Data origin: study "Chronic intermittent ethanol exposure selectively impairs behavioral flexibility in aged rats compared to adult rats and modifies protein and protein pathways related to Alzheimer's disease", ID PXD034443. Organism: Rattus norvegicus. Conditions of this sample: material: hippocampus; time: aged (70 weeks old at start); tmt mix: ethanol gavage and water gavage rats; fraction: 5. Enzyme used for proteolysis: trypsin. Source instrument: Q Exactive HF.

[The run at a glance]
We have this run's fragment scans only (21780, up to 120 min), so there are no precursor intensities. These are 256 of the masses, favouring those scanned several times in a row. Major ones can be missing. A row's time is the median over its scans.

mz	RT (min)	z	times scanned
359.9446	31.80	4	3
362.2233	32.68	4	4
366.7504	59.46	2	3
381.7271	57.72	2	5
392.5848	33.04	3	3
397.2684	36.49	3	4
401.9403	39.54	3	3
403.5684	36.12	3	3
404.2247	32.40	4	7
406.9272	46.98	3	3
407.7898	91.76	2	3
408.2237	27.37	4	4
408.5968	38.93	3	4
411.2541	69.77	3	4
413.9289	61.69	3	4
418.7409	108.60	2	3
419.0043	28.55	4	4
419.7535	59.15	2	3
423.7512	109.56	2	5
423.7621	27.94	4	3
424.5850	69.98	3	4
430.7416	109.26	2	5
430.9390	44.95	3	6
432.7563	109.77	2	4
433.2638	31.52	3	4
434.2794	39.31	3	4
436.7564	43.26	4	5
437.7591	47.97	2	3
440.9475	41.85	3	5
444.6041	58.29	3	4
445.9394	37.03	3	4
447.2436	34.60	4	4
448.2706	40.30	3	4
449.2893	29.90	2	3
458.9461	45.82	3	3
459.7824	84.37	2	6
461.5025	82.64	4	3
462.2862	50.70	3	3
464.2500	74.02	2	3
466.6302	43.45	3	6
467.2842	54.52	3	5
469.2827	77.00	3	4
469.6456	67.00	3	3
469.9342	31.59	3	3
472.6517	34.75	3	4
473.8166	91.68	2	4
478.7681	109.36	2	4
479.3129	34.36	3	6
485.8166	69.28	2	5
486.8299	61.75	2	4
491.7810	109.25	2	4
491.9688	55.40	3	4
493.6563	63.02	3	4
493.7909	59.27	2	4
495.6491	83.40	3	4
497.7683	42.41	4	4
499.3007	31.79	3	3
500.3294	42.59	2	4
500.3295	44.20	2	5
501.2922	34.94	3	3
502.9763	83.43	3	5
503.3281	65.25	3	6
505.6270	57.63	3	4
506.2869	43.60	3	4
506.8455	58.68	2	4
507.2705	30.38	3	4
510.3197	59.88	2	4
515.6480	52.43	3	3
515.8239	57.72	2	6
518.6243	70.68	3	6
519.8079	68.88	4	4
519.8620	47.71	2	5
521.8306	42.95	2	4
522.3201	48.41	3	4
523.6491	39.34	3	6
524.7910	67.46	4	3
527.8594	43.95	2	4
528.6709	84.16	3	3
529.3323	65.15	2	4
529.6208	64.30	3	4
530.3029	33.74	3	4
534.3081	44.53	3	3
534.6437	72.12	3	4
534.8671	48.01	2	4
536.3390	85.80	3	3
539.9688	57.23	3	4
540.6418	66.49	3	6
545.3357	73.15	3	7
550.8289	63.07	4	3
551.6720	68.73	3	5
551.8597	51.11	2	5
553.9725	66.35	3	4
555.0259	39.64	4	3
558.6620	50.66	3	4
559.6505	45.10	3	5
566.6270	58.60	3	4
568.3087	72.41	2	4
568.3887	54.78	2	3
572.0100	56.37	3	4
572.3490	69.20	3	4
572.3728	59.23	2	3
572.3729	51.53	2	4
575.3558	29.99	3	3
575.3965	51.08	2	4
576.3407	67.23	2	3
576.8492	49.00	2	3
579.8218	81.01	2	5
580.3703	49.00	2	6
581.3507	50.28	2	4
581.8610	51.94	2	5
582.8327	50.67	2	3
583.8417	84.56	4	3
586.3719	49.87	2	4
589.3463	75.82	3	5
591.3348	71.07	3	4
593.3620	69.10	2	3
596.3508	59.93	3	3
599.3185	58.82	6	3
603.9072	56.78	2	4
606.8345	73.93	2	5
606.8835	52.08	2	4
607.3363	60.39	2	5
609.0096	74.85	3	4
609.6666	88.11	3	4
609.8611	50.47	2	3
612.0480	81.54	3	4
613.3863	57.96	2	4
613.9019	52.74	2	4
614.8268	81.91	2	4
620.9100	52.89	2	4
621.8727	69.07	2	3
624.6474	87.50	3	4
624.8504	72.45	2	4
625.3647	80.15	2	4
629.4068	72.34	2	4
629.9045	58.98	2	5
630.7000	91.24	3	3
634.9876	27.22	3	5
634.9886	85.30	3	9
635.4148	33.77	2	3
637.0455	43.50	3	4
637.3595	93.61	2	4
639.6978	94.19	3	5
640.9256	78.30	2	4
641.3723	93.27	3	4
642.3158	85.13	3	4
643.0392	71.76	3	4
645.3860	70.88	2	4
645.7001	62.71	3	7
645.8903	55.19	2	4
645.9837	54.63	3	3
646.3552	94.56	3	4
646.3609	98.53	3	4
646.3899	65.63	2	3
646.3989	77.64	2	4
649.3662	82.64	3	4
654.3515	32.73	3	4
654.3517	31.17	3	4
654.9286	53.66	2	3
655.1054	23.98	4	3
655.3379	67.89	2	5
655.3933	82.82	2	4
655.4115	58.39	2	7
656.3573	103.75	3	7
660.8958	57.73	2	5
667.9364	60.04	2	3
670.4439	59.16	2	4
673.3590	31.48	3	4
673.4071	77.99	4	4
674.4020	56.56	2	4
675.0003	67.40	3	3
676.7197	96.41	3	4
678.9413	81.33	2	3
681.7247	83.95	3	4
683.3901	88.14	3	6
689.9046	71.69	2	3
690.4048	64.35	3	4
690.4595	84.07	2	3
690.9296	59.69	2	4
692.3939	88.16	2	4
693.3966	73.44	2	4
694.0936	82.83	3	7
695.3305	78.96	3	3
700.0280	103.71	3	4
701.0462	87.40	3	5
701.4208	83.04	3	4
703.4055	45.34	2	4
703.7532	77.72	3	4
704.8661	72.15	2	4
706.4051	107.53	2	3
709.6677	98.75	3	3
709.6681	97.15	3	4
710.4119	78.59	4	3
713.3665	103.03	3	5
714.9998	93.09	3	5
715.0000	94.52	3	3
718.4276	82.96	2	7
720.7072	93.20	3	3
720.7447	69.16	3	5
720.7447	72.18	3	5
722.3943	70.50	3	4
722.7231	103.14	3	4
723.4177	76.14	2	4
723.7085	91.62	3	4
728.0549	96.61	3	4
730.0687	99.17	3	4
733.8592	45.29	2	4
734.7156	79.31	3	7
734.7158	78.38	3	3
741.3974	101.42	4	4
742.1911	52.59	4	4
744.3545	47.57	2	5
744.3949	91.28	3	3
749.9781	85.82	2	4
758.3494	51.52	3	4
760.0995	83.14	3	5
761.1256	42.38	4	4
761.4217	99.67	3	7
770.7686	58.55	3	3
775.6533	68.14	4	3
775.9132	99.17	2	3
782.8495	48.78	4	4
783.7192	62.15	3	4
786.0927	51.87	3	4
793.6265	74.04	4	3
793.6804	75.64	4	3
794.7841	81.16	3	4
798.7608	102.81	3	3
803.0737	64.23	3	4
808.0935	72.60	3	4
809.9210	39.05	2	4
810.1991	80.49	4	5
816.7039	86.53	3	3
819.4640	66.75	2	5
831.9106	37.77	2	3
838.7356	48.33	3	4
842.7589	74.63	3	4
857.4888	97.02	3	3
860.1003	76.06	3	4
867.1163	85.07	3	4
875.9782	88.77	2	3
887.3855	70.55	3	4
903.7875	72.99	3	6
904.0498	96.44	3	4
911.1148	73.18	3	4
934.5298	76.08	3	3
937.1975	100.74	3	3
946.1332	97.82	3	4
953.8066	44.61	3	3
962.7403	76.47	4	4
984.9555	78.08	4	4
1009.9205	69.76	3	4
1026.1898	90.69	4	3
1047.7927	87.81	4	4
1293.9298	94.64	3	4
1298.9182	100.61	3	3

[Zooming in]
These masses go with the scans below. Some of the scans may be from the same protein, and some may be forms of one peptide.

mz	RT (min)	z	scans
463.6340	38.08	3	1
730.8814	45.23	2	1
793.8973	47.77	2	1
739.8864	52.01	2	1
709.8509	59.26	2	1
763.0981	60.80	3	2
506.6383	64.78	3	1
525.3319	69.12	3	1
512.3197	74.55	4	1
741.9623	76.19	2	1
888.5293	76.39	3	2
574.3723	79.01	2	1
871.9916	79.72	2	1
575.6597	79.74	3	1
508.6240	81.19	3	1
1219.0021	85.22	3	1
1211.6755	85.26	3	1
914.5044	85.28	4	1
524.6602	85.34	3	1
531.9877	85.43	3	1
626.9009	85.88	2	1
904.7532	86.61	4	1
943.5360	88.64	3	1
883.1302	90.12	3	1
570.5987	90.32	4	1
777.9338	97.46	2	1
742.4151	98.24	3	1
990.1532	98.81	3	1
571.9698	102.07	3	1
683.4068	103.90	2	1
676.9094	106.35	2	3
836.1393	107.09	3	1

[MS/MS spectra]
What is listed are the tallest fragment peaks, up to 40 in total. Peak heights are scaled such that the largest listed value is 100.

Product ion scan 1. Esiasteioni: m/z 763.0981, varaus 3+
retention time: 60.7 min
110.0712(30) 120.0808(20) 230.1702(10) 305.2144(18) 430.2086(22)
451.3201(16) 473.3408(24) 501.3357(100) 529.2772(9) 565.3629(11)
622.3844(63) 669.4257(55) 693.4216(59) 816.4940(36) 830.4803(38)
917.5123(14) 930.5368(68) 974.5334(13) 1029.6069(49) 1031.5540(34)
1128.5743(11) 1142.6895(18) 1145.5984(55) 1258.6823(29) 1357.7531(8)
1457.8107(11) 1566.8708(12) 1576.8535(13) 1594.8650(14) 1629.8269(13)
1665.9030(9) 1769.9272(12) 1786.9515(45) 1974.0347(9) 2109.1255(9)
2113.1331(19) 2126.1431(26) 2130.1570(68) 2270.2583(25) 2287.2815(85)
ID: (+304.21)-PVPAFNVINGGSHAGNK(+304.21) [firm]
Protein: Gamma-enolase (Eno2, P07323) (or a close relative)
Assigned peaks:
- b2, 501.3357
- prec, 2287.2815
- b6, 930.5368
- y3, 622.3844
- y4, 693.4216
- b4, 669.4257
- y9, 1145.5984
- b7, 1029.6069
- y15, 1786.9515
- y5, 830.4803
- b5, 816.4940
- y8, 1031.5540
- immonium H, 110.0712
- y10, 1258.6823
- a2, 473.3408
- int(PAFN), 430.2086
- immonium F, 120.0808
- b8, 1142.6895
- whole tag, 305.2144
- y1, 451.3201
- y6, 917.5123
- b13, 1594.8650
- b13-H2O, 1576.8535
- y7, 974.5334
- y15-NH3, 1769.9272
- a13, 1566.8708
- y9-NH3, 1128.5743
- b12, 1457.8107
- y2, 565.3629
- int(PAFNV), 529.2772
- b14, 1665.9030
- y11, 1357.7531

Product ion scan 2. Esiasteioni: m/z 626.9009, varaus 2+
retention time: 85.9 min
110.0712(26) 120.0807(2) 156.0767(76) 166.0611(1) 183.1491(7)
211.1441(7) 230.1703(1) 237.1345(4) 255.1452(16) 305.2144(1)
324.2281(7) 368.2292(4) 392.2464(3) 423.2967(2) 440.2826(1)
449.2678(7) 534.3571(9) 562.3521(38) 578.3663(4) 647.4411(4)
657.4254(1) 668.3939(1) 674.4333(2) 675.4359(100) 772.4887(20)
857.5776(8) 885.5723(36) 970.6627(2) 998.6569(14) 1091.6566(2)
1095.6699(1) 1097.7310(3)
ID: (+304.21)-SGILPILVH [firm]
Protein: Karyopherin subunit alpha 4 (Kpna4, F7FQB8)
Assigned peaks:
- b4, 675.4359
- y1, 156.0767
- b3, 562.3521
- b6, 885.5723
- immonium H, 110.0712
- b5, 772.4887
- y2, 255.1452
- b7, 998.6569
- a3, 534.3571
- a6, 857.5776
- int(ILP), 324.2281
- int(LP-CO), 183.1491
- b2, 449.2678
- int(LP), 211.1441
- a4, 647.4411
- y5, 578.3663
- y2-H2O, 237.1345
- y3, 368.2292
- b1, 392.2464
- b8, 1097.7310
- a7, 970.6627
- int(PILV), 423.2967
- whole tag, 305.2144
- b4-H2O, 657.4254

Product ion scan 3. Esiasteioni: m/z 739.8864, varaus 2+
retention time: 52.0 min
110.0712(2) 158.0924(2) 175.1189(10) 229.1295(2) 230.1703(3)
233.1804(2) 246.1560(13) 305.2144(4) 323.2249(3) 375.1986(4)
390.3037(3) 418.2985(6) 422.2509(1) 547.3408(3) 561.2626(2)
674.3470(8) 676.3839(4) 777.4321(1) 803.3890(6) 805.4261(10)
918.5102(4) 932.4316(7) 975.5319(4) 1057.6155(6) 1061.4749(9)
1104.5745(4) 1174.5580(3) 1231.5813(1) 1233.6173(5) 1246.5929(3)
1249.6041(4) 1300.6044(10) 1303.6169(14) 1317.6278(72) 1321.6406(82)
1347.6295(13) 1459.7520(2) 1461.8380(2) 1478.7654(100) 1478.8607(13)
ID: (+304.21)-IEEELGEEAR [firm]
Protein: Gamma-enolase (Eno2, P07323)
Assigned peaks:
- prec, 1478.7654
- y2, 246.1560
- b4, 805.4261
- y1, 175.1189
- y9, 1061.4749
- y6, 674.3470
- y8, 932.4316
- y7, 803.3890
- b1, 418.2985
- b8, 1233.6173
- b7, 1104.5745
- b5, 918.5102
- b3, 676.3839
- y3, 375.1986
- b6, 975.5319
- whole tag, 305.2144
- a1, 390.3037
- b2, 547.3408
- y1-NH3, 158.0924
- y5, 561.2626
- y2-NH3, 229.1295
- a4, 777.4321

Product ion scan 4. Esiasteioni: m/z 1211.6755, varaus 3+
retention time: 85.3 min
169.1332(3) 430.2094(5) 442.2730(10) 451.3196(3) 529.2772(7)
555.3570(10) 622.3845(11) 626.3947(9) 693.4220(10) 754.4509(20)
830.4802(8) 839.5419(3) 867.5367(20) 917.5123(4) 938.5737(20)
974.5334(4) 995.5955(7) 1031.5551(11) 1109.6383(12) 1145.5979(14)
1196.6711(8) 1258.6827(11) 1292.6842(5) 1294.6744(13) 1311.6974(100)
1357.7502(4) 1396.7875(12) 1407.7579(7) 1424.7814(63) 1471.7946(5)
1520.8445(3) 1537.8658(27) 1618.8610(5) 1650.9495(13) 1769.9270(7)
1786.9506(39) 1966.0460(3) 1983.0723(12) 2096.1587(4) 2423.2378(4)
Compared with scan 1, this peptide measures about 1345.73 Da heavier. The peaks in common include that scan's y5, y6, y7, y8, y9, y10, y11 and y15.
ID: (+304.21)-HIAQLAGNSDLILPVPAFNVINGGSHAGNK(+304.21) [firm]
Protein: Gamma-enolase (Eno2, P07323)
Assigned peaks:
- b10, 1311.6974
- b11, 1424.7814
- y15, 1786.9506
- b12, 1537.8658
- b4, 754.4509
- b5, 867.5367
- b6, 938.5737
- y9, 1145.5979
- b10-NH3, 1294.6744
- b13, 1650.9495
- y17, 1983.0723
- a11, 1396.7875
- b8, 1109.6383
- y8, 1031.5551
- y10, 1258.6827
- y3, 622.3845
- b1, 442.2730
- b2, 555.3570
- y4, 693.4220
- b3, 626.3947
- b9, 1196.6711
- y5, 830.4802
- b7, 995.5955
- y15-NH3, 1769.9270
- b11-NH3, 1407.7579
- int(PAFNV), 529.2772
- y12, 1471.7946
- int(PAFN), 430.2094
- y13, 1618.8610
- y18, 2096.1587
- y7, 974.5334
- y11, 1357.7502
- y6, 917.5123
- y1, 451.3196
- y17-NH3, 1966.0460
- b12-NH3, 1520.8445
- a5, 839.5419

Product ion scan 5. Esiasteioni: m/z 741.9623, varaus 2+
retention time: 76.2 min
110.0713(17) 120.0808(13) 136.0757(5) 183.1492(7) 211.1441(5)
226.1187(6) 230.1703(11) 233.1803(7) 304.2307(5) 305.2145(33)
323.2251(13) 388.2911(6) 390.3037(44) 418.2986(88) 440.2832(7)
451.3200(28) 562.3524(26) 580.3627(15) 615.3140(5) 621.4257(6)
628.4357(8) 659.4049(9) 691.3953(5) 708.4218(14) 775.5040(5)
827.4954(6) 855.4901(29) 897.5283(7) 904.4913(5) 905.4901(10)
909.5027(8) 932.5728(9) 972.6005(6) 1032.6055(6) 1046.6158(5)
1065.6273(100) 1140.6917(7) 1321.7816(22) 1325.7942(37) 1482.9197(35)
ID: (+304.21)-IPIFQEK(+304.21) [firm]
Protein: Monooxygenase, DBH-like 1 (Moxd1, A0ABK0LIP5)
Assigned peaks:
- y6, 1065.6273
- b1, 418.2986
- a1, 390.3037
- prec, 1482.9197
- whole tag, 305.2145
- y4, 855.4901
- y1, 451.3200
- y2-H2O, 562.3524
- y2, 580.3627
- y3, 708.4218
- immonium F, 120.0808
- b3, 628.4357
- int(PI-CO), 183.1492
- b6, 1032.6055
- int(PI), 211.1441
- y3-NH3, 691.3953
- b4, 775.5040
- int(PIFQE), 615.3140

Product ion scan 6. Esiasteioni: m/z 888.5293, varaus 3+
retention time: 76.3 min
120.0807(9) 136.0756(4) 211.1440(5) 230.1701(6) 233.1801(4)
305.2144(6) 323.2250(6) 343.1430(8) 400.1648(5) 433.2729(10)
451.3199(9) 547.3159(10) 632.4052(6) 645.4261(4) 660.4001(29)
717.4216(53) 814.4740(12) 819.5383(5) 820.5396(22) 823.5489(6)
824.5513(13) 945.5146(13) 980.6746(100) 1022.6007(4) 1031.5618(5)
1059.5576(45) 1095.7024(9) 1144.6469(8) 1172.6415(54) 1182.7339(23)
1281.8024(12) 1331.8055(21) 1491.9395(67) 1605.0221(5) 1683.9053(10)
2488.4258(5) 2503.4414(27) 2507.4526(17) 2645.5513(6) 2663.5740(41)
ID: no reliable match

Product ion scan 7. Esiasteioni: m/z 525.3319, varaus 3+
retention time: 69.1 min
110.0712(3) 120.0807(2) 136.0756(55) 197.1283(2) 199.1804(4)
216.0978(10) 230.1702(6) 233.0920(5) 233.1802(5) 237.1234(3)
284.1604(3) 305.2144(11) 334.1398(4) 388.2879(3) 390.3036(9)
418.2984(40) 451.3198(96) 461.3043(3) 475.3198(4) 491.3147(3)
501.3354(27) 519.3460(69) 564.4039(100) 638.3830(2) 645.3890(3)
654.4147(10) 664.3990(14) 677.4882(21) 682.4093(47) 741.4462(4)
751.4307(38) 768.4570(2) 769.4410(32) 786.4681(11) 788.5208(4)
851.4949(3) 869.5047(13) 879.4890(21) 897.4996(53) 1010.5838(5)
ID: (+304.21)-ITYSQIIK(+304.21) [firm]
Protein: Rab proteins geranylgeranyltransferase component A 1 (Chm, P37727)
Assigned peaks:
- y2, 564.4039
- y1, 451.3198
- b2, 519.3460
- immonium Y, 136.0756
- b5, 897.4996
- b3, 682.4093
- b1, 418.2984
- b4-H2O, 751.4307
- b4, 769.4410
- b2-H2O, 501.3354
- y3, 677.4882
- b5-H2O, 879.4890
- b3-H2O, 664.3990
- a5, 869.5047
- whole tag, 305.2144
- a3, 654.4147
- int(SQ), 216.0978
- a1, 390.3036
- b6, 1010.5838
- y4-NH3, 788.5208
- a4, 741.4462

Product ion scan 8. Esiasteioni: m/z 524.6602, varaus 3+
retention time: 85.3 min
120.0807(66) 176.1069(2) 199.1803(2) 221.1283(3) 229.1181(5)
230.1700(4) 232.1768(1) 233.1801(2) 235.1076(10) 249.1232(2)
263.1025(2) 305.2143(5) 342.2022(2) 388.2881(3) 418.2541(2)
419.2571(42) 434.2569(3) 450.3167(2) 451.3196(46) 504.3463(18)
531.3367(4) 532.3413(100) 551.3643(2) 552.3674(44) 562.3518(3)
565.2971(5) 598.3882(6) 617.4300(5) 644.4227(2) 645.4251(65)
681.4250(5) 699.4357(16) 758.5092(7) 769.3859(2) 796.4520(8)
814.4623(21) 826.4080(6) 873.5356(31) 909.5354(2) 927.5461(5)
ID: (+304.21)-NILIDFTK(+304.21) [firm]
Protein: Hexokinase-1 (Hk1, P05708) (or a close relative)
Assigned peaks:
- b2, 532.3413
- immonium F, 120.0807
- b3, 645.4251
- y1, 451.3196
- y2, 552.3674
- b1, 419.2571
- b5, 873.5356
- y4, 814.4623
- a2, 504.3463
- y3, 699.4357
- int(DF-CO), 235.1076
- y4-H2O, 796.4520
- b4, 758.5092
- y5, 927.5461
- a3, 617.4300
- y3-H2O, 681.4250
- whole tag, 305.2143
- int(ID), 229.1181
- int(FT-CO), 221.1283
- int(LID), 342.2022
- y5-H2O, 909.5354
- int(FT), 249.1232
- int(DF), 263.1025

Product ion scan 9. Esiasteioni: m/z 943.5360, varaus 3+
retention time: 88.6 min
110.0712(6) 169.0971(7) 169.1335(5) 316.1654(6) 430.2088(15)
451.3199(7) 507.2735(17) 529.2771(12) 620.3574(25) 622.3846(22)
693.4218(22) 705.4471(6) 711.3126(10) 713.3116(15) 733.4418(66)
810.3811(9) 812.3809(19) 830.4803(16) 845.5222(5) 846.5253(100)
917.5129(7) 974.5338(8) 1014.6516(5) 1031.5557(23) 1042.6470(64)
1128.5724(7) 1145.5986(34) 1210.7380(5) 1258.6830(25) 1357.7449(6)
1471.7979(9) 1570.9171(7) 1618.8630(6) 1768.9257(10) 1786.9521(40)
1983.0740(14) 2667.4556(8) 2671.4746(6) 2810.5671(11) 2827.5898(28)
Relative to scan 1, the neutral mass is about 541.31 Da heavier. Recurring here: that scan's y5, y6, y7, y8, y9, y10, y11 and y15. Moved by the same mass: scan 1's b2 to 1042.6470 (b7 here), b4 to 1210.7380 (b9 here), b7 to 1570.9171 (b12 here).
ID: (+304.21)-SDLILPVPAFNVINGGSHAGNK(+304.21) [firm]
Protein: Gamma-enolase (Eno2, P07323)
Assigned peaks:
- b5, 846.5253
- b4, 733.4418
- b7, 1042.6470
- y15, 1786.9521
- y9, 1145.5986
- y10, 1258.6830
- b3, 620.3574
- y8, 1031.5557
- y3, 622.3846
- y4, 693.4218
- b2, 507.2735
- y5, 830.4803
- int(PAFN), 430.2088
- y17, 1983.0740
- int(PAFNV), 529.2771
- y12, 1471.7979
- y7, 974.5338
- y6, 917.5129
- y1, 451.3199
- int(PA), 169.0971
- y9-NH3, 1128.5724
- b12, 1570.9171
- y11, 1357.7449
- int(PAF), 316.1654
- a4, 705.4471
- y13, 1618.8630
- immonium H, 110.0712
- a7, 1014.6516
- b9, 1210.7380

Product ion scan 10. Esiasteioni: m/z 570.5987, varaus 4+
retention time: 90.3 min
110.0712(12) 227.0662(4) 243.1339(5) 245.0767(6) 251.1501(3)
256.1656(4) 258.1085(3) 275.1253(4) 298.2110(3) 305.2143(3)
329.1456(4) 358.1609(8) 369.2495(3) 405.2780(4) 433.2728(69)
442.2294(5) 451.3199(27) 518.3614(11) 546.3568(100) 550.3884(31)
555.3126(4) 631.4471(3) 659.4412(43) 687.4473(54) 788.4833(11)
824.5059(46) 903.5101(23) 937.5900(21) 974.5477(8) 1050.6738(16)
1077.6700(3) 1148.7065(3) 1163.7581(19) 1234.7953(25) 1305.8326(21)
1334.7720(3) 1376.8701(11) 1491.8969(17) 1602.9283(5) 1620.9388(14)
ID: (+304.21)-QILEDAAALIIHHVK(+304.21) [firm]
Protein: Paired amphipathic helix protein Sin3a (Sin3a, D3ZBP2)
Assigned peaks:
- b2, 546.3568
- b1, 433.2728
- y3, 687.4473
- y4, 824.5059
- b3, 659.4412
- y2, 550.3884
- y1, 451.3199
- y8, 1234.7953
- b5, 903.5101
- y9, 1305.8326
- y5, 937.5900
- y7, 1163.7581
- y11, 1491.8969
- y6, 1050.6738
- y12, 1620.9388
- immonium H, 110.0712
- a2, 518.3614
- b4, 788.4833
- y10, 1376.8701
- b6, 974.5477
- int(LED), 358.1609
- int(ED), 245.0767
- y12-H2O, 1602.9283
- int(LE), 243.1339
- int(AAL), 256.1656
- int(DAAA), 329.1456
- int(HH), 275.1253
- int(ED-H2O), 227.0662
- a1, 405.2780
- int(ALI), 298.2110
- int(AALI), 369.2495
- int(DAA), 258.1085
- whole tag, 305.2143
- int(IH), 251.1501
- a3, 631.4471

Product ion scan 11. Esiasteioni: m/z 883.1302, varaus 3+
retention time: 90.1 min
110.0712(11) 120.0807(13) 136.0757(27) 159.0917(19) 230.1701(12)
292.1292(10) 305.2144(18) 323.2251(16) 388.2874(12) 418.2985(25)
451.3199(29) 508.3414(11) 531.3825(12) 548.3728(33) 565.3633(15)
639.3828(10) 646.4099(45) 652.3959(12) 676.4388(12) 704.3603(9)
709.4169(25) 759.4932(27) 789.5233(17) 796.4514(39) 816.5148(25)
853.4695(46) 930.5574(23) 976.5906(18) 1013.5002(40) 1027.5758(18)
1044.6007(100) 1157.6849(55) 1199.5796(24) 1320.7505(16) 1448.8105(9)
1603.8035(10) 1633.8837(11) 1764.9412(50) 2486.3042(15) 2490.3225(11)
ID: (+304.21)-ILDLGNNIYQWC(+57.02)GSGSNK(+304.21) [firm]
Protein: Gelsolin (Gsn, Q68FP1)
Assigned peaks:
- b7, 1044.6007
- b8, 1157.6849
- y6, 853.4695
- b3, 646.4099
- y7, 1013.5002
- y5, 796.4514
- y1, 451.3199
- immonium Y, 136.0757
- b4, 759.4932
- y4, 709.4169
- b1, 418.2985
- b5, 816.5148
- y8, 1199.5796
- b6, 930.5574
- immonium W, 159.0917
- whole tag, 305.2144
- b7-NH3, 1027.5758
- b9, 1320.7505
- y2, 565.3633
- y3, 652.3959
- b2, 531.3825
- int(YQ), 292.1292
- b10, 1448.8105

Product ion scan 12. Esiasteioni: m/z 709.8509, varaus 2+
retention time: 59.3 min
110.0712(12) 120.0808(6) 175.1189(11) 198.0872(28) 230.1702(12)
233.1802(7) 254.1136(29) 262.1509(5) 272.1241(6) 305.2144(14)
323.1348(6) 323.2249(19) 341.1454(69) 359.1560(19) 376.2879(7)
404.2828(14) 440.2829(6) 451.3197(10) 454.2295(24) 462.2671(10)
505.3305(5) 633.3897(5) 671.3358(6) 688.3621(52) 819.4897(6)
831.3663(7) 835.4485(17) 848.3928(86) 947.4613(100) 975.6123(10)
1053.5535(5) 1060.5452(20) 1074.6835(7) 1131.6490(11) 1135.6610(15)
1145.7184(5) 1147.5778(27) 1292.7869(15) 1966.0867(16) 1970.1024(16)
ID: (+42.01)-TQSLVC(+57.02)PETVSR [firm]
Protein: Similar to TR4 orphan receptor associated protein TRA16 (Nr2c2ap, A6KA88)
Assigned peaks:
- y8, 947.4613
- y7, 848.3928
- b3-H2O, 341.1454
- y6, 688.3621
- b2-H2O, 254.1136
- y10, 1147.5778
- b4-H2O, 454.2295
- y9, 1060.5452
- b3, 359.1560
- y1, 175.1189
- y4, 462.2671
- y7-NH3, 831.3663
- b2, 272.1241
- y6-NH3, 671.3358
- y2, 262.1509

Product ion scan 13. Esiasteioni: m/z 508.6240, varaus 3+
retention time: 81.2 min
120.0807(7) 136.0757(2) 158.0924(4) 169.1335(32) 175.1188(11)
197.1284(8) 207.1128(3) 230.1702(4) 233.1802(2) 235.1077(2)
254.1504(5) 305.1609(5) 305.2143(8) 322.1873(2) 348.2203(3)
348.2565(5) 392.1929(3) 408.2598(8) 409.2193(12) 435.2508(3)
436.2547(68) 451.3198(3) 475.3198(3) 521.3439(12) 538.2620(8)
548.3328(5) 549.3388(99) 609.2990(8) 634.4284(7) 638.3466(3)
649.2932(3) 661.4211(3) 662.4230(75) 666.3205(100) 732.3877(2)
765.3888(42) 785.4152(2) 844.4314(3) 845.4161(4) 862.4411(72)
ID: (+304.21)-MILPVGAESFR [firm]
Protein: Gamma-enolase (Eno2, P07323)
Assigned peaks:
- y6, 666.3205
- b2, 549.3388
- b3, 662.4230
- y8, 862.4411
- b1, 436.2547
- y7, 765.3888
- int(PV-CO), 169.1335
- a2, 521.3439
- y3, 409.2193
- y1, 175.1188
- y5, 609.2990
- a1, 408.2598
- whole tag, 305.2143
- y4, 538.2620
- int(PV), 197.1284
- a3, 634.4284
- immonium F, 120.0807
- int(PVG), 254.1504
- y2-NH3, 305.1609
- y1-NH3, 158.0924
- y8-NH3, 845.4161
- y3-NH3, 392.1929
- y6-NH3, 649.2932
- y8-H2O, 844.4314
- int(SF-CO), 207.1128
- y2, 322.1873
- int(SF), 235.1077

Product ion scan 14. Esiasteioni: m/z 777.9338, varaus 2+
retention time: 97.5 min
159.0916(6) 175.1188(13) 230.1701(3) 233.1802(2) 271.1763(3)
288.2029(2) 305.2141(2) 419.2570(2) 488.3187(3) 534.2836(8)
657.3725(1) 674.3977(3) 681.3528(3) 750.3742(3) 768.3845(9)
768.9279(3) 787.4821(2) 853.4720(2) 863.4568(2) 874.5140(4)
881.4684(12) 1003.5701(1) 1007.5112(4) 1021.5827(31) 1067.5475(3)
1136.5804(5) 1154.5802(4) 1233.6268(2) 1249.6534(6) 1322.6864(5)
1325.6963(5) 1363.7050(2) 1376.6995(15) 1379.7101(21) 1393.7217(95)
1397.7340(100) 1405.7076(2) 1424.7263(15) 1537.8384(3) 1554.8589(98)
ID: (+304.21)-NDFSIWSILR [firm]
Protein: Oxysterol-binding protein-related protein 1 (Osbpl1a, Q8K4M9)
Assigned peaks:
- prec, 1554.8589
- y8, 1021.5827
- y1, 175.1188
- b5, 881.4684
- b4, 768.3845
- b2, 534.2836
- immonium W, 159.0916
- b8-H2O, 1249.6534
- b7, 1154.5802
- y7, 874.5140
- y2-NH3, 271.1763
- y5, 674.3977
- b4-H2O, 750.3742
- b6, 1067.5475
- prec-H2O++, 768.9279
- y4, 488.3187
- b3, 681.3528
- b5-H2O, 863.4568
- b1, 419.2570
- y6, 787.4821
- a5, 853.4720
- y2, 288.2029
- whole tag, 305.2141
- y5-NH3, 657.3725
- y8-H2O, 1003.5701

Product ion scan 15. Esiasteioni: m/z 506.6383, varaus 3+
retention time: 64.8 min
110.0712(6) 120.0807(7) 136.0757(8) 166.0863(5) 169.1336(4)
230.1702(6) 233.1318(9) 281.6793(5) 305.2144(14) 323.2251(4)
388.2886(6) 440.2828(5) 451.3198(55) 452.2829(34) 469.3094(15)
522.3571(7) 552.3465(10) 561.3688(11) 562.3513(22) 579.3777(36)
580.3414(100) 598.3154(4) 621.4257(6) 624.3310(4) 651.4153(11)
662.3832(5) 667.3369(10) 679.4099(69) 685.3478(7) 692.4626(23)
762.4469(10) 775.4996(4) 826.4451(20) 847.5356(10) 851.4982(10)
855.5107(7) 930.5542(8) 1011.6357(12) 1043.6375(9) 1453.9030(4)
ID: (+304.21)-FQVM(+15.99)IQK(+304.21) [firm]
Protein: Trafficking protein particle complex subunit 6B (Trappc6b, D3ZES2)
Assigned peaks:
- b2, 580.3414
- b3, 679.4099
- y1, 451.3198
- y2, 579.3777
- b1, 452.2829
- y3, 692.4626
- y2-NH3, 562.3513
- b4, 826.4451
- whole tag, 305.2144
- a3, 651.4153
- y2-H2O, 561.3688
- a2, 552.3465
- b4-CH4SO, 762.4469
- immonium F, 120.0807
- b3-NH3, 662.3832
- y2-NH3++, 281.6793
- y4-CH4SO, 775.4996

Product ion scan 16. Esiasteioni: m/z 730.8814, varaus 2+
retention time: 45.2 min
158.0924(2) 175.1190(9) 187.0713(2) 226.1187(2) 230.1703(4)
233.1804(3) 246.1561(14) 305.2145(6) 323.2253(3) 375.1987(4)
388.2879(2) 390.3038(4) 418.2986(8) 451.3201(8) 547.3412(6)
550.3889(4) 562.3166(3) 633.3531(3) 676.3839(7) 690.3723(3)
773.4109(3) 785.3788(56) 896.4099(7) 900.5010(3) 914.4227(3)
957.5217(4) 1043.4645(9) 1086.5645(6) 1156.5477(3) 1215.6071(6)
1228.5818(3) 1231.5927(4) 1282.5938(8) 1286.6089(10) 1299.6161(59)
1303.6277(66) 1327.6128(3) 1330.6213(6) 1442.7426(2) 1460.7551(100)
Against scan 3, the neutral mass is about 18.01 Da lighter. Shared peaks include scan 3's b1, b2, b3, y1, y2 and y3. Shifted by that mass: that scan's b5 to 900.5010, b6 to 957.5217, b7 to 1086.5645, b8 to 1215.6071, y7 to 785.3788.
ID: (+304.21)-IEEE(-18.01)LGEEAR [good]
Protein: Gamma-enolase (Eno2, P07323)
Assigned peaks:
- prec, 1460.7551
- y7, 785.3788
- y2, 246.1561
- y9, 1043.4645
- y1, 175.1190
- b1, 418.2986
- b3, 676.3839
- y8-H2O, 896.4099
- b8, 1215.6071
- b2, 547.3412
- whole tag, 305.2145
- b7, 1086.5645
- y3, 375.1987
- a1, 390.3038
- b6, 957.5217
- y8, 914.4227
- b5, 900.5010
- y1-NH3, 158.0924

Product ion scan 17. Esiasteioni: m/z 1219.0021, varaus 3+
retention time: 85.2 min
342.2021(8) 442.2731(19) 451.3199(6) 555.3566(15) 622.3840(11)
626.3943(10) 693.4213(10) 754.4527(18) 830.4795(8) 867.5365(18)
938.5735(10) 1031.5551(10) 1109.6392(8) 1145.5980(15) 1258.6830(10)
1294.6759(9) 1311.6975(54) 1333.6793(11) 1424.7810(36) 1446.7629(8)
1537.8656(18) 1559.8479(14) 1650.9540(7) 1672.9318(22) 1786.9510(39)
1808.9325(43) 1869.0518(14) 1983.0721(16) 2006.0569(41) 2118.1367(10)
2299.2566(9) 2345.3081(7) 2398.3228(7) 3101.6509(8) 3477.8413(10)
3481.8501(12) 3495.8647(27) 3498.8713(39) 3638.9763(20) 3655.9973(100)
Relative to scan 4, the neutral mass is about 21.98 Da heavier. The peaks in common include scan 4's y3, y4, y5, y8, y9, y10, y15 and y17. Moved by the same mass: scan 4's b10 to 1333.6793, b11 to 1446.7629, b12 to 1559.8479, b13 to 1672.9318.
ID: (+304.21)-HIAQLAGNSDLILPVPAFNVINGGSHAGNK(+304.21) + a sodium ion in place of a proton (+21.982 Da) (site open) [good]
Protein: Gamma-enolase (Eno2, P07323)
Assigned peaks:
- y15, 1786.9510
- b13, 1672.9318
- b1, 442.2731
- b5, 867.5365
- b4, 754.4527
- y17, 1983.0721
- y9, 1145.5980
- b2, 555.3566
- b12, 1559.8479
- b15, 1869.0518
- b10, 1333.6793
- y3, 622.3840
- b3, 626.3943
- b6, 938.5735
- y10, 1258.6830
- y8, 1031.5551
- y4, 693.4213
- b11, 1446.7629
- b8, 1109.6392
- y5, 830.4795
- y1, 451.3199

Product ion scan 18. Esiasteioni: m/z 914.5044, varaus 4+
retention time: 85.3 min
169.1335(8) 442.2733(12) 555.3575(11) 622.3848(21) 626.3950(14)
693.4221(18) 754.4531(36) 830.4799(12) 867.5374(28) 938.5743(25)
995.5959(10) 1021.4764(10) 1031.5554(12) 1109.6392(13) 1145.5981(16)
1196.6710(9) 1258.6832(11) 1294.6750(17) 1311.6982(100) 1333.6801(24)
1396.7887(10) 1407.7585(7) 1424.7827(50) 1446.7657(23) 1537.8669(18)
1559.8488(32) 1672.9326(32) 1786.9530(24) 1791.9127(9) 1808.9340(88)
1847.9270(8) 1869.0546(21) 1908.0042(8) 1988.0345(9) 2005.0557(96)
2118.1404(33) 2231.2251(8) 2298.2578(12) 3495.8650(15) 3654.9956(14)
Same neutral mass and time as scan 17, whose b15, y3, y4, y5, y8, y9, y10 and y15 are here too. So this is probably the same peptide, though this scan can't settle it alone.
ID: unidentified

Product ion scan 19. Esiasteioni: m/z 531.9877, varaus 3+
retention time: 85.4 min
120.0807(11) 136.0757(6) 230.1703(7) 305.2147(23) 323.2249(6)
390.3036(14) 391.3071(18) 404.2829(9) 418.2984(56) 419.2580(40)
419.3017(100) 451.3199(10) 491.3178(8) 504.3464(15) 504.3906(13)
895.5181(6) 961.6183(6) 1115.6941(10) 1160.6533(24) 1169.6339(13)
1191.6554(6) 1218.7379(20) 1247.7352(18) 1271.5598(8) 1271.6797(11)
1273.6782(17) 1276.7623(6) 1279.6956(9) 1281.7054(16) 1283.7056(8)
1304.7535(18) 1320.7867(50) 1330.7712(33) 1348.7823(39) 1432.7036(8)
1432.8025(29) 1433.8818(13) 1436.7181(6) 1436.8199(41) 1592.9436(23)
ID: (+304.21)-NILIDFTK(+304.21) plus a sodium ion in place of a proton (+21.982 Da), site not determined [speculative]
Protein: Hexokinase-1 (Hk1, P05708) (or a close relative), if the peptide is right
Assigned peaks:
- b1, 419.2580
- whole tag, 305.2147
- a2, 504.3464
- immonium F, 120.0807
- y1, 451.3199
- b5, 895.5181

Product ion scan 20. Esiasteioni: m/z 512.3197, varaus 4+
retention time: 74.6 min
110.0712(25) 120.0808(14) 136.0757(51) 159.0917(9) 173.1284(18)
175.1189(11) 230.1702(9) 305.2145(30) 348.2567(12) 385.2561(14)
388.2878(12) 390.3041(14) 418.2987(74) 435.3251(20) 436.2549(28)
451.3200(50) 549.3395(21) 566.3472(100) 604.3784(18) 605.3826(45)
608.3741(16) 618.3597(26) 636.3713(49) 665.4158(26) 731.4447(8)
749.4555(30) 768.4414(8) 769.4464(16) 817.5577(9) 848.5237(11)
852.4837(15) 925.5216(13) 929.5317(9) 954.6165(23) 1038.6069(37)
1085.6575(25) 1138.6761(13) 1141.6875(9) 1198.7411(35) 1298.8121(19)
ID: (+304.21)-MLSLVLMHK(+304.21)PLR [firm]
Protein: Serine/threonine-protein kinase mTOR (Mtor, P42346)
Assigned peaks:
- b3, 636.3713
- y7, 1198.7411
- whole tag, 305.2145
- b4, 749.4555
- b1, 436.2549
- b3-H2O, 618.3597
- immonium H, 110.0712
- y6, 1085.6575
- y5, 954.6165
- b2, 549.3395
- a3, 608.3741
- y3, 385.2561
- b5, 848.5237
- y1, 175.1189
- y4, 817.5577
- b4-H2O, 731.4447

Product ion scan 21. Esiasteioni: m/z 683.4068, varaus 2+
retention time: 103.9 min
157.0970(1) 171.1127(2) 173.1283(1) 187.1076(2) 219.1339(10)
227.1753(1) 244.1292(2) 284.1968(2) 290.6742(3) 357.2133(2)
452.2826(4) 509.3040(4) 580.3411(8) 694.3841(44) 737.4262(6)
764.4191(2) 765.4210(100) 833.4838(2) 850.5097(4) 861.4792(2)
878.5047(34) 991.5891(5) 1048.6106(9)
ID: (+304.21)-FGANAILGVSL [firm]
Protein: Gamma-enolase (Eno2, P07323) (or a close relative)
Assigned peaks:
- b5, 765.4210
- b4, 694.3841
- b6, 878.5047
- y2, 219.1339
- b8, 1048.6106
- b3, 580.3411
- a5, 737.4262
- b7, 991.5891
- b1, 452.2826
- a6, 850.5097
- b2, 509.3040
- int(VS), 187.1076
- int(GVS), 244.1292
- y4-H2O, 357.2133
- int(LG), 171.1127
- b6-NH3, 861.4792
- int(ILG), 284.1968
- int(GV), 157.0970
- int(IL), 227.1753

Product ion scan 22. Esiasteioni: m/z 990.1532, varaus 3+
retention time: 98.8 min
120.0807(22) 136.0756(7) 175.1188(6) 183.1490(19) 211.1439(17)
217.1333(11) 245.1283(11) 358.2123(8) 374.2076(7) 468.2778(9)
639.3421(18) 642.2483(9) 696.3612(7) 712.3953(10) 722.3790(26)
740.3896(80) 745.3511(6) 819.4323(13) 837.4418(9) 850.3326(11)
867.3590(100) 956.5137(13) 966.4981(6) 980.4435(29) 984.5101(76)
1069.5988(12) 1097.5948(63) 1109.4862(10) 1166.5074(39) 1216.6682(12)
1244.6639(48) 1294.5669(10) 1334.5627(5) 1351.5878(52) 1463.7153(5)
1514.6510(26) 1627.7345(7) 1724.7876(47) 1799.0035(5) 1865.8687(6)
ID: (+304.21)-YGNTPFLFPLYGQGELPQC(+57.02)FC(+57.02)R [firm]
Protein: Rab proteins geranylgeranyltransferase component A 1 (Chm, P37727)
Assigned peaks:
- y6, 867.3590
- b4, 740.3896
- b6, 984.5101
- b7, 1097.5948
- y11, 1351.5878
- b8, 1244.6639
- y14, 1724.7876
- y9, 1166.5074
- y7, 980.4435
- b4-H2O, 722.3790
- y12, 1514.6510
- immonium F, 120.0807
- int(PL-CO), 183.1490
- b3, 639.3421
- int(PL), 211.1439
- a6, 956.5137
- b5-H2O, 819.4323
- a7, 1069.5988
- a8, 1216.6682
- int(PF), 245.1283
- y6-NH3, 850.3326
- int(PF-CO), 217.1333
- a4, 712.3953
- y8, 1109.4862
- y10, 1294.5669
- b1, 468.2778
- b5, 837.4418
- y4, 642.2483
- int(PFL), 358.2123
- immonium Y, 136.0756
- int(PLY), 374.2076
- y13, 1627.7345
- b6-H2O, 966.4981
- y1, 175.1188
- y11-NH3, 1334.5627

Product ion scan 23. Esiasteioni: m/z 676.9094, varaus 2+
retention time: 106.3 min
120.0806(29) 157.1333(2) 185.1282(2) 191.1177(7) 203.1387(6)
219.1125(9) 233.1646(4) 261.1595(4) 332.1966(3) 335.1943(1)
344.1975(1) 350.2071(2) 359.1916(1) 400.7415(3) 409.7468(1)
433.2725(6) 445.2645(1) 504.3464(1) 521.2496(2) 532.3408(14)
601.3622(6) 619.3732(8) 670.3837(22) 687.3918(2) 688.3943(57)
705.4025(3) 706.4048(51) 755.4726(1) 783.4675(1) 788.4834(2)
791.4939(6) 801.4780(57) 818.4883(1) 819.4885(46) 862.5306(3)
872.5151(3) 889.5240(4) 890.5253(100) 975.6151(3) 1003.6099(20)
ID: (+304.21)-GAVSSLALFAL [firm]
Protein: Microsomal glutathione S-transferase 3 (Mgst3, D4ADS4)
Assigned peaks:
- b7, 890.5253
- b5-H2O, 688.3943
- b6-H2O, 801.4780
- b5, 706.4048
- b6, 819.4885
- immonium F, 120.0806
- b8, 1003.6099
- b3, 532.3408
- int(FA), 219.1125
- b4, 619.3732
- int(FA-CO), 191.1177
- a6, 791.4939
- b4-H2O, 601.3622
- y2, 203.1387
- b2, 433.2725
- int(LF-CO), 233.1646
- int(LF), 261.1595
- a7, 862.5306
- b7-H2O, 872.5151
- y3-H2O, 332.1966
- a8, 975.6151
- y2-H2O, 185.1282
- y3, 350.2071
- a3, 504.3464
- int(SSLA), 359.1916

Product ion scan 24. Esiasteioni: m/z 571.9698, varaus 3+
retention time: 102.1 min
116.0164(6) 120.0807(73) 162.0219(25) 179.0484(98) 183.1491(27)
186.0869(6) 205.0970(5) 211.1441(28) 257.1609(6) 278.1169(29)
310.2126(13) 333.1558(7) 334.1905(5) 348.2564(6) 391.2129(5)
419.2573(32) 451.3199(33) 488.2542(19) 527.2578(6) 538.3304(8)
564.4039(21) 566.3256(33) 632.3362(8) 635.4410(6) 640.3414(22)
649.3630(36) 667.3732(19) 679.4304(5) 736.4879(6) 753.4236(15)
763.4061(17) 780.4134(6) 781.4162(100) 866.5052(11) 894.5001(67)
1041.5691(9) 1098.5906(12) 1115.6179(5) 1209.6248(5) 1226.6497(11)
ID: (+304.21)-NFTNLFGQPLVC(+57.02) [firm]
Protein: Protein SCAI (Scai, A0A8I6GB80)
Assigned peaks:
- b4, 781.4162
- y1, 179.0484
- immonium F, 120.0807
- b5, 894.5001
- b3-H2O, 649.3630
- b2, 566.3256
- b1, 419.2573
- y2, 278.1169
- int(PL), 211.1441
- int(PL-CO), 183.1491
- b3, 667.3732
- y4, 488.2542
- b4-H2O, 763.4061
- a4, 753.4236
- int(PLV), 310.2126
- b7, 1098.5906
- b8, 1226.6497
- a5, 866.5052
- b6, 1041.5691
- a2, 538.3304
- int(FGQ), 333.1558
- int(GQ), 186.0869
- int(FG), 205.0970
- b8-NH3, 1209.6248

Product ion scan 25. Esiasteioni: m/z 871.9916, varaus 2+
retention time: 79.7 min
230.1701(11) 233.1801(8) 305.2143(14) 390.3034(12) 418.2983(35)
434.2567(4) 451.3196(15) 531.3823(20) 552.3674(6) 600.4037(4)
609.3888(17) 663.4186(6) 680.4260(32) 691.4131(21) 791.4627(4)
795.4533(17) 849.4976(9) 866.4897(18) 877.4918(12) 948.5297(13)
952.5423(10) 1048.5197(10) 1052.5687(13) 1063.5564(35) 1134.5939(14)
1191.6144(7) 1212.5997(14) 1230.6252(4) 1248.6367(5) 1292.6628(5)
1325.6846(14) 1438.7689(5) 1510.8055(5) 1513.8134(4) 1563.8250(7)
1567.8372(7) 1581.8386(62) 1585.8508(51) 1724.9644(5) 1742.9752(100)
ID: (+304.21)-LLC(+57.02)WADAGTK(+304.21) [firm]
Protein: Nidogen-2 (Nid2, B5DFC9)
Assigned peaks:
- prec, 1742.9752
- b6, 1063.5564
- b1, 418.2983
- y4, 680.4260
- b3, 691.4131
- b2, 531.3823
- y6, 866.4897
- y5, 795.4533
- y3, 609.3888
- y1, 451.3196
- y8, 1212.5997
- whole tag, 305.2143
- y9, 1325.6846
- b7, 1134.5939
- b5, 948.5297
- y7, 1052.5687
- b4, 877.4918
- a1, 390.3034
- a4, 849.4976
- b8, 1191.6144
- y2, 552.3674
- a3, 663.4186
- b9, 1292.6628

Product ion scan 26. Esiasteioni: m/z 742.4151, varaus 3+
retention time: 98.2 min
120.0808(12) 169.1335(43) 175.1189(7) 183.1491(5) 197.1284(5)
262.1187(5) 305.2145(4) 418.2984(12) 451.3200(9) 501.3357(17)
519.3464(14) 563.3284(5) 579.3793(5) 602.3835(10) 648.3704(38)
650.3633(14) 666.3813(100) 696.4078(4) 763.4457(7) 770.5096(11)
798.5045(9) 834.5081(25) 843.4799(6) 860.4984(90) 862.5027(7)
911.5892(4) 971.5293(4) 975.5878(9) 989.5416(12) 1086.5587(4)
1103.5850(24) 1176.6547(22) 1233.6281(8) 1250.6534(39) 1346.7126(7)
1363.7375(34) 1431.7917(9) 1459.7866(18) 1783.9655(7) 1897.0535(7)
ID: (+304.21)-ITM(+15.99)PVIFNEPLSFLQR [firm]
Protein: Oxysterol-binding protein-related protein 1 (Osbpl1a, Q8K4M9)
Assigned peaks:
- b3, 666.3813
- y7, 860.4984
- int(PV-CO), 169.1335
- y10, 1250.6534
- b3-H2O, 648.3704
- y11, 1363.7375
- a5, 834.5081
- y9, 1103.5850
- b2-H2O, 501.3357
- y5, 650.3633
- b2, 519.3464
- immonium F, 120.0808
- b1, 418.2984
- y8, 989.5416
- b3-CH4SO, 602.3835
- b6, 975.5878
- b5-CH4SO, 798.5045
- y10-NH3, 1233.6281
- b5, 862.5027
- y1, 175.1189
- y11-NH3, 1346.7126
- y7-NH3, 843.4799
- int(PV), 197.1284
- y4, 563.3284
- int(FN), 262.1187
- b6-CH4SO, 911.5892
- y9-NH3, 1086.5587
- whole tag, 305.2145
- y8-H2O, 971.5293

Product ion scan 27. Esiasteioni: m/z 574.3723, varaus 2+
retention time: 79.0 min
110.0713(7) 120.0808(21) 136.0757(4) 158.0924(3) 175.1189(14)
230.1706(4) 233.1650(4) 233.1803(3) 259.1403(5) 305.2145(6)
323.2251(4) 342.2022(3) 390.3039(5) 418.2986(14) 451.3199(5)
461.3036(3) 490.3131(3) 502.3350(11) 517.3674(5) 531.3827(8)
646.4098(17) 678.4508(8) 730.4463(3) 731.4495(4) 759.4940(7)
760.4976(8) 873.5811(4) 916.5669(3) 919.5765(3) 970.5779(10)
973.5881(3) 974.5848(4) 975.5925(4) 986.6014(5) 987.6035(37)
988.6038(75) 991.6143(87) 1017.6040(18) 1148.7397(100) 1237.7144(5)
ID: (+304.21)-ILDILTR [speculative]; or (+304.21)-ILDTILR [speculative]; or (+304.21)-ILIDLTR [speculative]
Assigned peaks (best match):
- b3, 646.4098
- b1, 418.2986
- y1, 175.1189
- y4, 502.3350
- b2, 531.3827
- b4, 759.4940
- whole tag, 305.2145
- a1, 390.3039
- y2-NH3, 259.1403
- y1-NH3, 158.0924
- y6, 730.4463

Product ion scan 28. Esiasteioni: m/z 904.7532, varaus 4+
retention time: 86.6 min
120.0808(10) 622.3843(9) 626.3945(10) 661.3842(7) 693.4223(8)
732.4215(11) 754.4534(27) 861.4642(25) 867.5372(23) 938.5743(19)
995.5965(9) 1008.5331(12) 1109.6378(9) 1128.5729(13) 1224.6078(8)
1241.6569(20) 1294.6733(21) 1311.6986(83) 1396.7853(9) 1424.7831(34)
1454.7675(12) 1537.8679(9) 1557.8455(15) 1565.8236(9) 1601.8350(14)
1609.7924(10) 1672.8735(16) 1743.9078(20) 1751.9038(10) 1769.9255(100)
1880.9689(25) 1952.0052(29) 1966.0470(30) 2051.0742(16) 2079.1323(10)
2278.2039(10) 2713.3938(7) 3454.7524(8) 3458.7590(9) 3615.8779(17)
Compared with scan 4, this peptide measures about 17.02 Da lighter. The peaks in common include scan 4's b6, b7, b8, b10, b11, b12, y3 and y4. Shifted by that mass: scan 4's y9 to 1128.5729, y10 to 1241.6569, y12 to 1454.7675, y13 to 1601.8350, y15 to 1769.9255.
ID: (+304.21)-HIAQLAGNSDLILPVPAFNVIN(-17.03)GGSHAGNK(+304.21) [fair]
Protein: Gamma-enolase (Eno2, P07323), if the peptide is right
Assigned peaks:
- y15, 1769.9255
- b10, 1311.6986
- b11, 1424.7831
- y17, 1966.0470
- b4, 754.4534
- b5, 867.5372
- b10-NH3, 1294.6733
- y10, 1241.6569
- b6, 938.5743
- y14, 1672.8735
- y13, 1601.8350
- y9, 1128.5729
- y12, 1454.7675
- immonium F, 120.0808
- b3, 626.3945
- y18, 2079.1323
- y15-H2O, 1751.9038
- b8, 1109.6378
- b7, 995.5965
- y3, 622.3843
- b12, 1537.8679
- a11, 1396.7853
- y4, 693.4223

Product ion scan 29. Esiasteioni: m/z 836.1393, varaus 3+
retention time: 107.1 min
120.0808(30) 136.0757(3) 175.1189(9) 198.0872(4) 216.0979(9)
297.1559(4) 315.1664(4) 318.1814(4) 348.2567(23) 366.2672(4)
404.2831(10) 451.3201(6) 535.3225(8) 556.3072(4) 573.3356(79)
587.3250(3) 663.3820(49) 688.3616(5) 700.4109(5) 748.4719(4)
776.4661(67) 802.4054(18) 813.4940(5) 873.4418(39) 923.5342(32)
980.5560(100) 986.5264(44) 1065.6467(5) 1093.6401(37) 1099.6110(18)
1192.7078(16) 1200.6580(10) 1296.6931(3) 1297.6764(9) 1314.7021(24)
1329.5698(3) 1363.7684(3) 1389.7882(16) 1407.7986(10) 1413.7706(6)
ID: (+304.21)-VMQLFGLVNTLLANDPTSLR [firm]
Protein: Serine/threonine-protein kinase mTOR (Mtor, P42346)
Assigned peaks:
- b6, 980.5560
- y5, 573.3356
- b4, 776.4661
- b3, 663.3820
- y9, 986.5264
- y8, 873.4418
- b7, 1093.6401
- b5, 923.5342
- immonium F, 120.0808
- y12, 1314.7021
- y7, 802.4054
- y10, 1099.6110
- b10-H2O, 1389.7882
- b8, 1192.7078
- b10, 1407.7986
- y11, 1200.6580
- b1, 404.2831
- y12-NH3, 1297.6764
- y1, 175.1189
- int(NT), 216.0979
- b2, 535.3225
- y13, 1413.7706
- y6, 688.3616
- a7, 1065.6467
- int(LFG), 318.1814
- y5-NH3, 556.3072
- a4, 748.4719
- int(VNT-H2O), 297.1559
- int(NT-H2O), 198.0872
- int(VNT), 315.1664
- y12-H2O, 1296.6931

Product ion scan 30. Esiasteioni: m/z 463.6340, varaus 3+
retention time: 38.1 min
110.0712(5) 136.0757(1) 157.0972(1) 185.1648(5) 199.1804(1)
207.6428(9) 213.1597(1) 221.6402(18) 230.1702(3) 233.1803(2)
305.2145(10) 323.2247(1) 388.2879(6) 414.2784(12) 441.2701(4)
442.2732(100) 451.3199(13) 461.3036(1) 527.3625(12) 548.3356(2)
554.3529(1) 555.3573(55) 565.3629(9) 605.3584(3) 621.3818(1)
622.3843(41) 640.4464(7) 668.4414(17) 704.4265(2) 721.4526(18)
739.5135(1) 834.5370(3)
ID: (+304.21)-HILVGNK(+304.21) [firm]
Protein: Oxysterol-binding protein-related protein 1 (Osbpl1a, Q8K4M9)
Assigned peaks:
- b1, 442.2732
- b2, 555.3573
- y3, 622.3843
- y4, 721.4526
- b1++, 221.6402
- b3, 668.4414
- y1, 451.3199
- a1, 414.2784
- a2, 527.3625
- whole tag, 305.2145
- y2, 565.3629
- a3, 640.4464
- immonium H, 110.0712
- int(LV-CO), 185.1648
- y3-NH3, 605.3584
- y5, 834.5370
- y2-NH3, 548.3356
- y4-NH3, 704.4265
- int(LV), 213.1597
- int(VG), 157.0972

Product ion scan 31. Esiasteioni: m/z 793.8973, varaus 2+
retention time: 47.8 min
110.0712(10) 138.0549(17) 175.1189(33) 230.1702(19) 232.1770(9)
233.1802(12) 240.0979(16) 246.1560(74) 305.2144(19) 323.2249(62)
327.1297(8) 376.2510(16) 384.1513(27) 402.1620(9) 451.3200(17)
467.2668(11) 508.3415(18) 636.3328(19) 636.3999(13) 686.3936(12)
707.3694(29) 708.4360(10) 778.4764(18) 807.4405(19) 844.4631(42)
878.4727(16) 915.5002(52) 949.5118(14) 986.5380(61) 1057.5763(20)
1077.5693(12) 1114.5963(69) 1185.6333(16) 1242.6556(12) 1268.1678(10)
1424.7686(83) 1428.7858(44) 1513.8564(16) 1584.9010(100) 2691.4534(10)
ID: (+42.01)-ASGSGAGAAASANLNAVR [firm]
Protein: Mitotic spindle organizing protein 1 (Mzt1, A0A8I5ZZ71)
Assigned peaks:
- y12, 1114.5963
- y10, 986.5380
- y9, 915.5002
- y8, 844.4631
- y1, 175.1189
- b5-H2O, 384.1513
- y11, 1057.5763
- b3-H2O, 240.0979
- y13, 1185.6333
- y14, 1242.6556
- y6, 686.3936
- b5, 402.1620
- b4-H2O, 327.1297

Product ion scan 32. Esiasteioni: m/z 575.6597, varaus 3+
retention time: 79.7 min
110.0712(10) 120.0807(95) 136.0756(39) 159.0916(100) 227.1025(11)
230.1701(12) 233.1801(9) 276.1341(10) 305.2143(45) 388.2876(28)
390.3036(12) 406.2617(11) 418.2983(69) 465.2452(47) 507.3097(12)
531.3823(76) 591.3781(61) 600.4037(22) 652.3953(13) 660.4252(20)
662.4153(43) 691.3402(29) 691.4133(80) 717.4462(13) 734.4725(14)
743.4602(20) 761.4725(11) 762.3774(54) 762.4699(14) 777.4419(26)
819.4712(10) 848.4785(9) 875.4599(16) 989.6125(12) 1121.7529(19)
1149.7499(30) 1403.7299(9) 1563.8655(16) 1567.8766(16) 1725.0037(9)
Against scan 25, this peptide measures about 18.01 Da lighter. Shared peaks include that scan's b1, b2 and b3. Shifted by that mass: scan 25's y3 to 591.3781, y4 to 662.4153, y5 to 777.4419, y6 to 848.4785.
ID: (+304.21)-LLC(+57.02)WADAGT(-18.01)K(+304.21) [good]
Protein: Nidogen-2 (Nid2, B5DFC9)
Assigned peaks:
- immonium W, 159.0916
- b3, 691.4133
- b2, 531.3823
- b1, 418.2983
- y3, 591.3781
- whole tag, 305.2143
- y4, 662.4153
- y5, 777.4419
- a1, 390.3036
- y6, 848.4785

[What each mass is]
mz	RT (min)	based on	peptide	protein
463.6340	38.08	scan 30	(+304.21)-HILVGNK(+304.21)	Osbpl1a
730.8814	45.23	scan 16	(+304.21)-IEEE(-18.01)LGEEAR	Eno2
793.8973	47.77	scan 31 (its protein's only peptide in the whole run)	(+42.01)-ASGSGAGAAASANLNAVR	Mzt1 (rests on one peptide)
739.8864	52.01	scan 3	(+304.21)-IEEELGEEAR	Eno2
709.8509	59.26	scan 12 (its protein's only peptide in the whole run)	(+42.01)-TQSLVC(+57.02)PETVSR	Nr2c2ap (rests on one peptide)
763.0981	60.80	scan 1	(+304.21)-PVPAFNVINGGSHAGNK(+304.21)	Eno2 (or a close relative)
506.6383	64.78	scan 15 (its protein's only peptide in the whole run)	(+304.21)-FQVM(+15.99)IQK(+304.21)	Trappc6b (rests on one peptide)
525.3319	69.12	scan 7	(+304.21)-ITYSQIIK(+304.21)	Chm
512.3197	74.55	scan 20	(+304.21)-MLSLVLMHK(+304.21)PLR	Mtor
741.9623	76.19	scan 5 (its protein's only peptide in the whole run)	(+304.21)-IPIFQEK(+304.21)	Moxd1 (rests on one peptide)
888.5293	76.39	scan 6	not assigned	-
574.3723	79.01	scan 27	(+304.21)-ILDILTR (only a guess)	-
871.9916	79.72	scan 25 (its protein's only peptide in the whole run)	(+304.21)-LLC(+57.02)WADAGTK(+304.21)	Nid2 (rests on one peptide)
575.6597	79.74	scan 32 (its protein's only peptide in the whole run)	(+304.21)-LLC(+57.02)WADAGT(-18.01)K(+304.21)	Nid2 (rests on one peptide)
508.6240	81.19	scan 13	(+304.21)-MILPVGAESFR	Eno2
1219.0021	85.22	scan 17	(+304.21)-HIAQLAGNSDLILPVPAFNVINGGSHAGNK(+304.21) + a sodium ion in place of a proton (+21.982 Da) (site open)	Eno2
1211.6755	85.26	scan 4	(+304.21)-HIAQLAGNSDLILPVPAFNVINGGSHAGNK(+304.21)	Eno2
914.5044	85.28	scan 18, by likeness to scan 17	(+304.21)-HIAQLAGNSDLILPVPAFNVINGGSHAGNK(+304.21), carrying a sodium ion in place of a proton (+21.982 Da) at an undetermined site	Eno2
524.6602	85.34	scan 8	(+304.21)-NILIDFTK(+304.21)	Hk1 (or a close relative)
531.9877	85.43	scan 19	(+304.21)-NILIDFTK(+304.21), carrying a sodium ion in place of a proton (+21.982 Da) at an undetermined site (only a guess)	Hk1 (or a close relative), if the peptide is right
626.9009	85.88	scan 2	(+304.21)-SGILPILVH	Kpna4
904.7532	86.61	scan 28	(+304.21)-HIAQLAGNSDLILPVPAFNVIN(-17.03)GGSHAGNK(+304.21) (uncertain)	Eno2, if the peptide is right
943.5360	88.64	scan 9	(+304.21)-SDLILPVPAFNVINGGSHAGNK(+304.21)	Eno2
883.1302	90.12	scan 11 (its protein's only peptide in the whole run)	(+304.21)-ILDLGNNIYQWC(+57.02)GSGSNK(+304.21)	Gsn (rests on one peptide)
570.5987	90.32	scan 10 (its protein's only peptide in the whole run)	(+304.21)-QILEDAAALIIHHVK(+304.21)	Sin3a (rests on one peptide)
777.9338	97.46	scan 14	(+304.21)-NDFSIWSILR	Osbpl1a
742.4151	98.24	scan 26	(+304.21)-ITM(+15.99)PVIFNEPLSFLQR	Osbpl1a
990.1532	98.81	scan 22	(+304.21)-YGNTPFLFPLYGQGELPQC(+57.02)FC(+57.02)R	Chm
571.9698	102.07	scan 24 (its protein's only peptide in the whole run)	(+304.21)-NFTNLFGQPLVC(+57.02)	Scai (rests on one peptide)
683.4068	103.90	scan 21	(+304.21)-FGANAILGVSL	Eno2 (or a close relative)
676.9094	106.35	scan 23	(+304.21)-GAVSSLALFAL	Mgst3
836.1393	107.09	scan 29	(+304.21)-VMQLFGLVNTLLANDPTSLR	Mtor

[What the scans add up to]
- Scans 1, 3, 4, 9, 13, 16, 17 and 21: 6 peptides of Gamma-enolase (Eno2, P07323). These scans cover residues 106-116, 133-162, 169-179 and 413-422 of its 434 residues. 2 of the peptides could also come from a close relative. Scan 28 may belong here too.
- Scans 7 and 22: 2 peptides of Rab proteins geranylgeranyltransferase component A 1 (Chm, P37727). These scans cover residues 212-219 and 365-386 of its 650 residues.
- Scans 14, 26 and 30: 3 peptides of Oxysterol-binding protein-related protein 1 (Osbpl1a, Q8K4M9). These scans cover residues 223-229, 545-554 and 564-579 of its 950 residues.
- Scans 20 and 29: 2 peptides of Serine/threonine-protein kinase mTOR (Mtor, P42346). These scans cover residues 542-553 and 2198-2217 of its 2549 residues.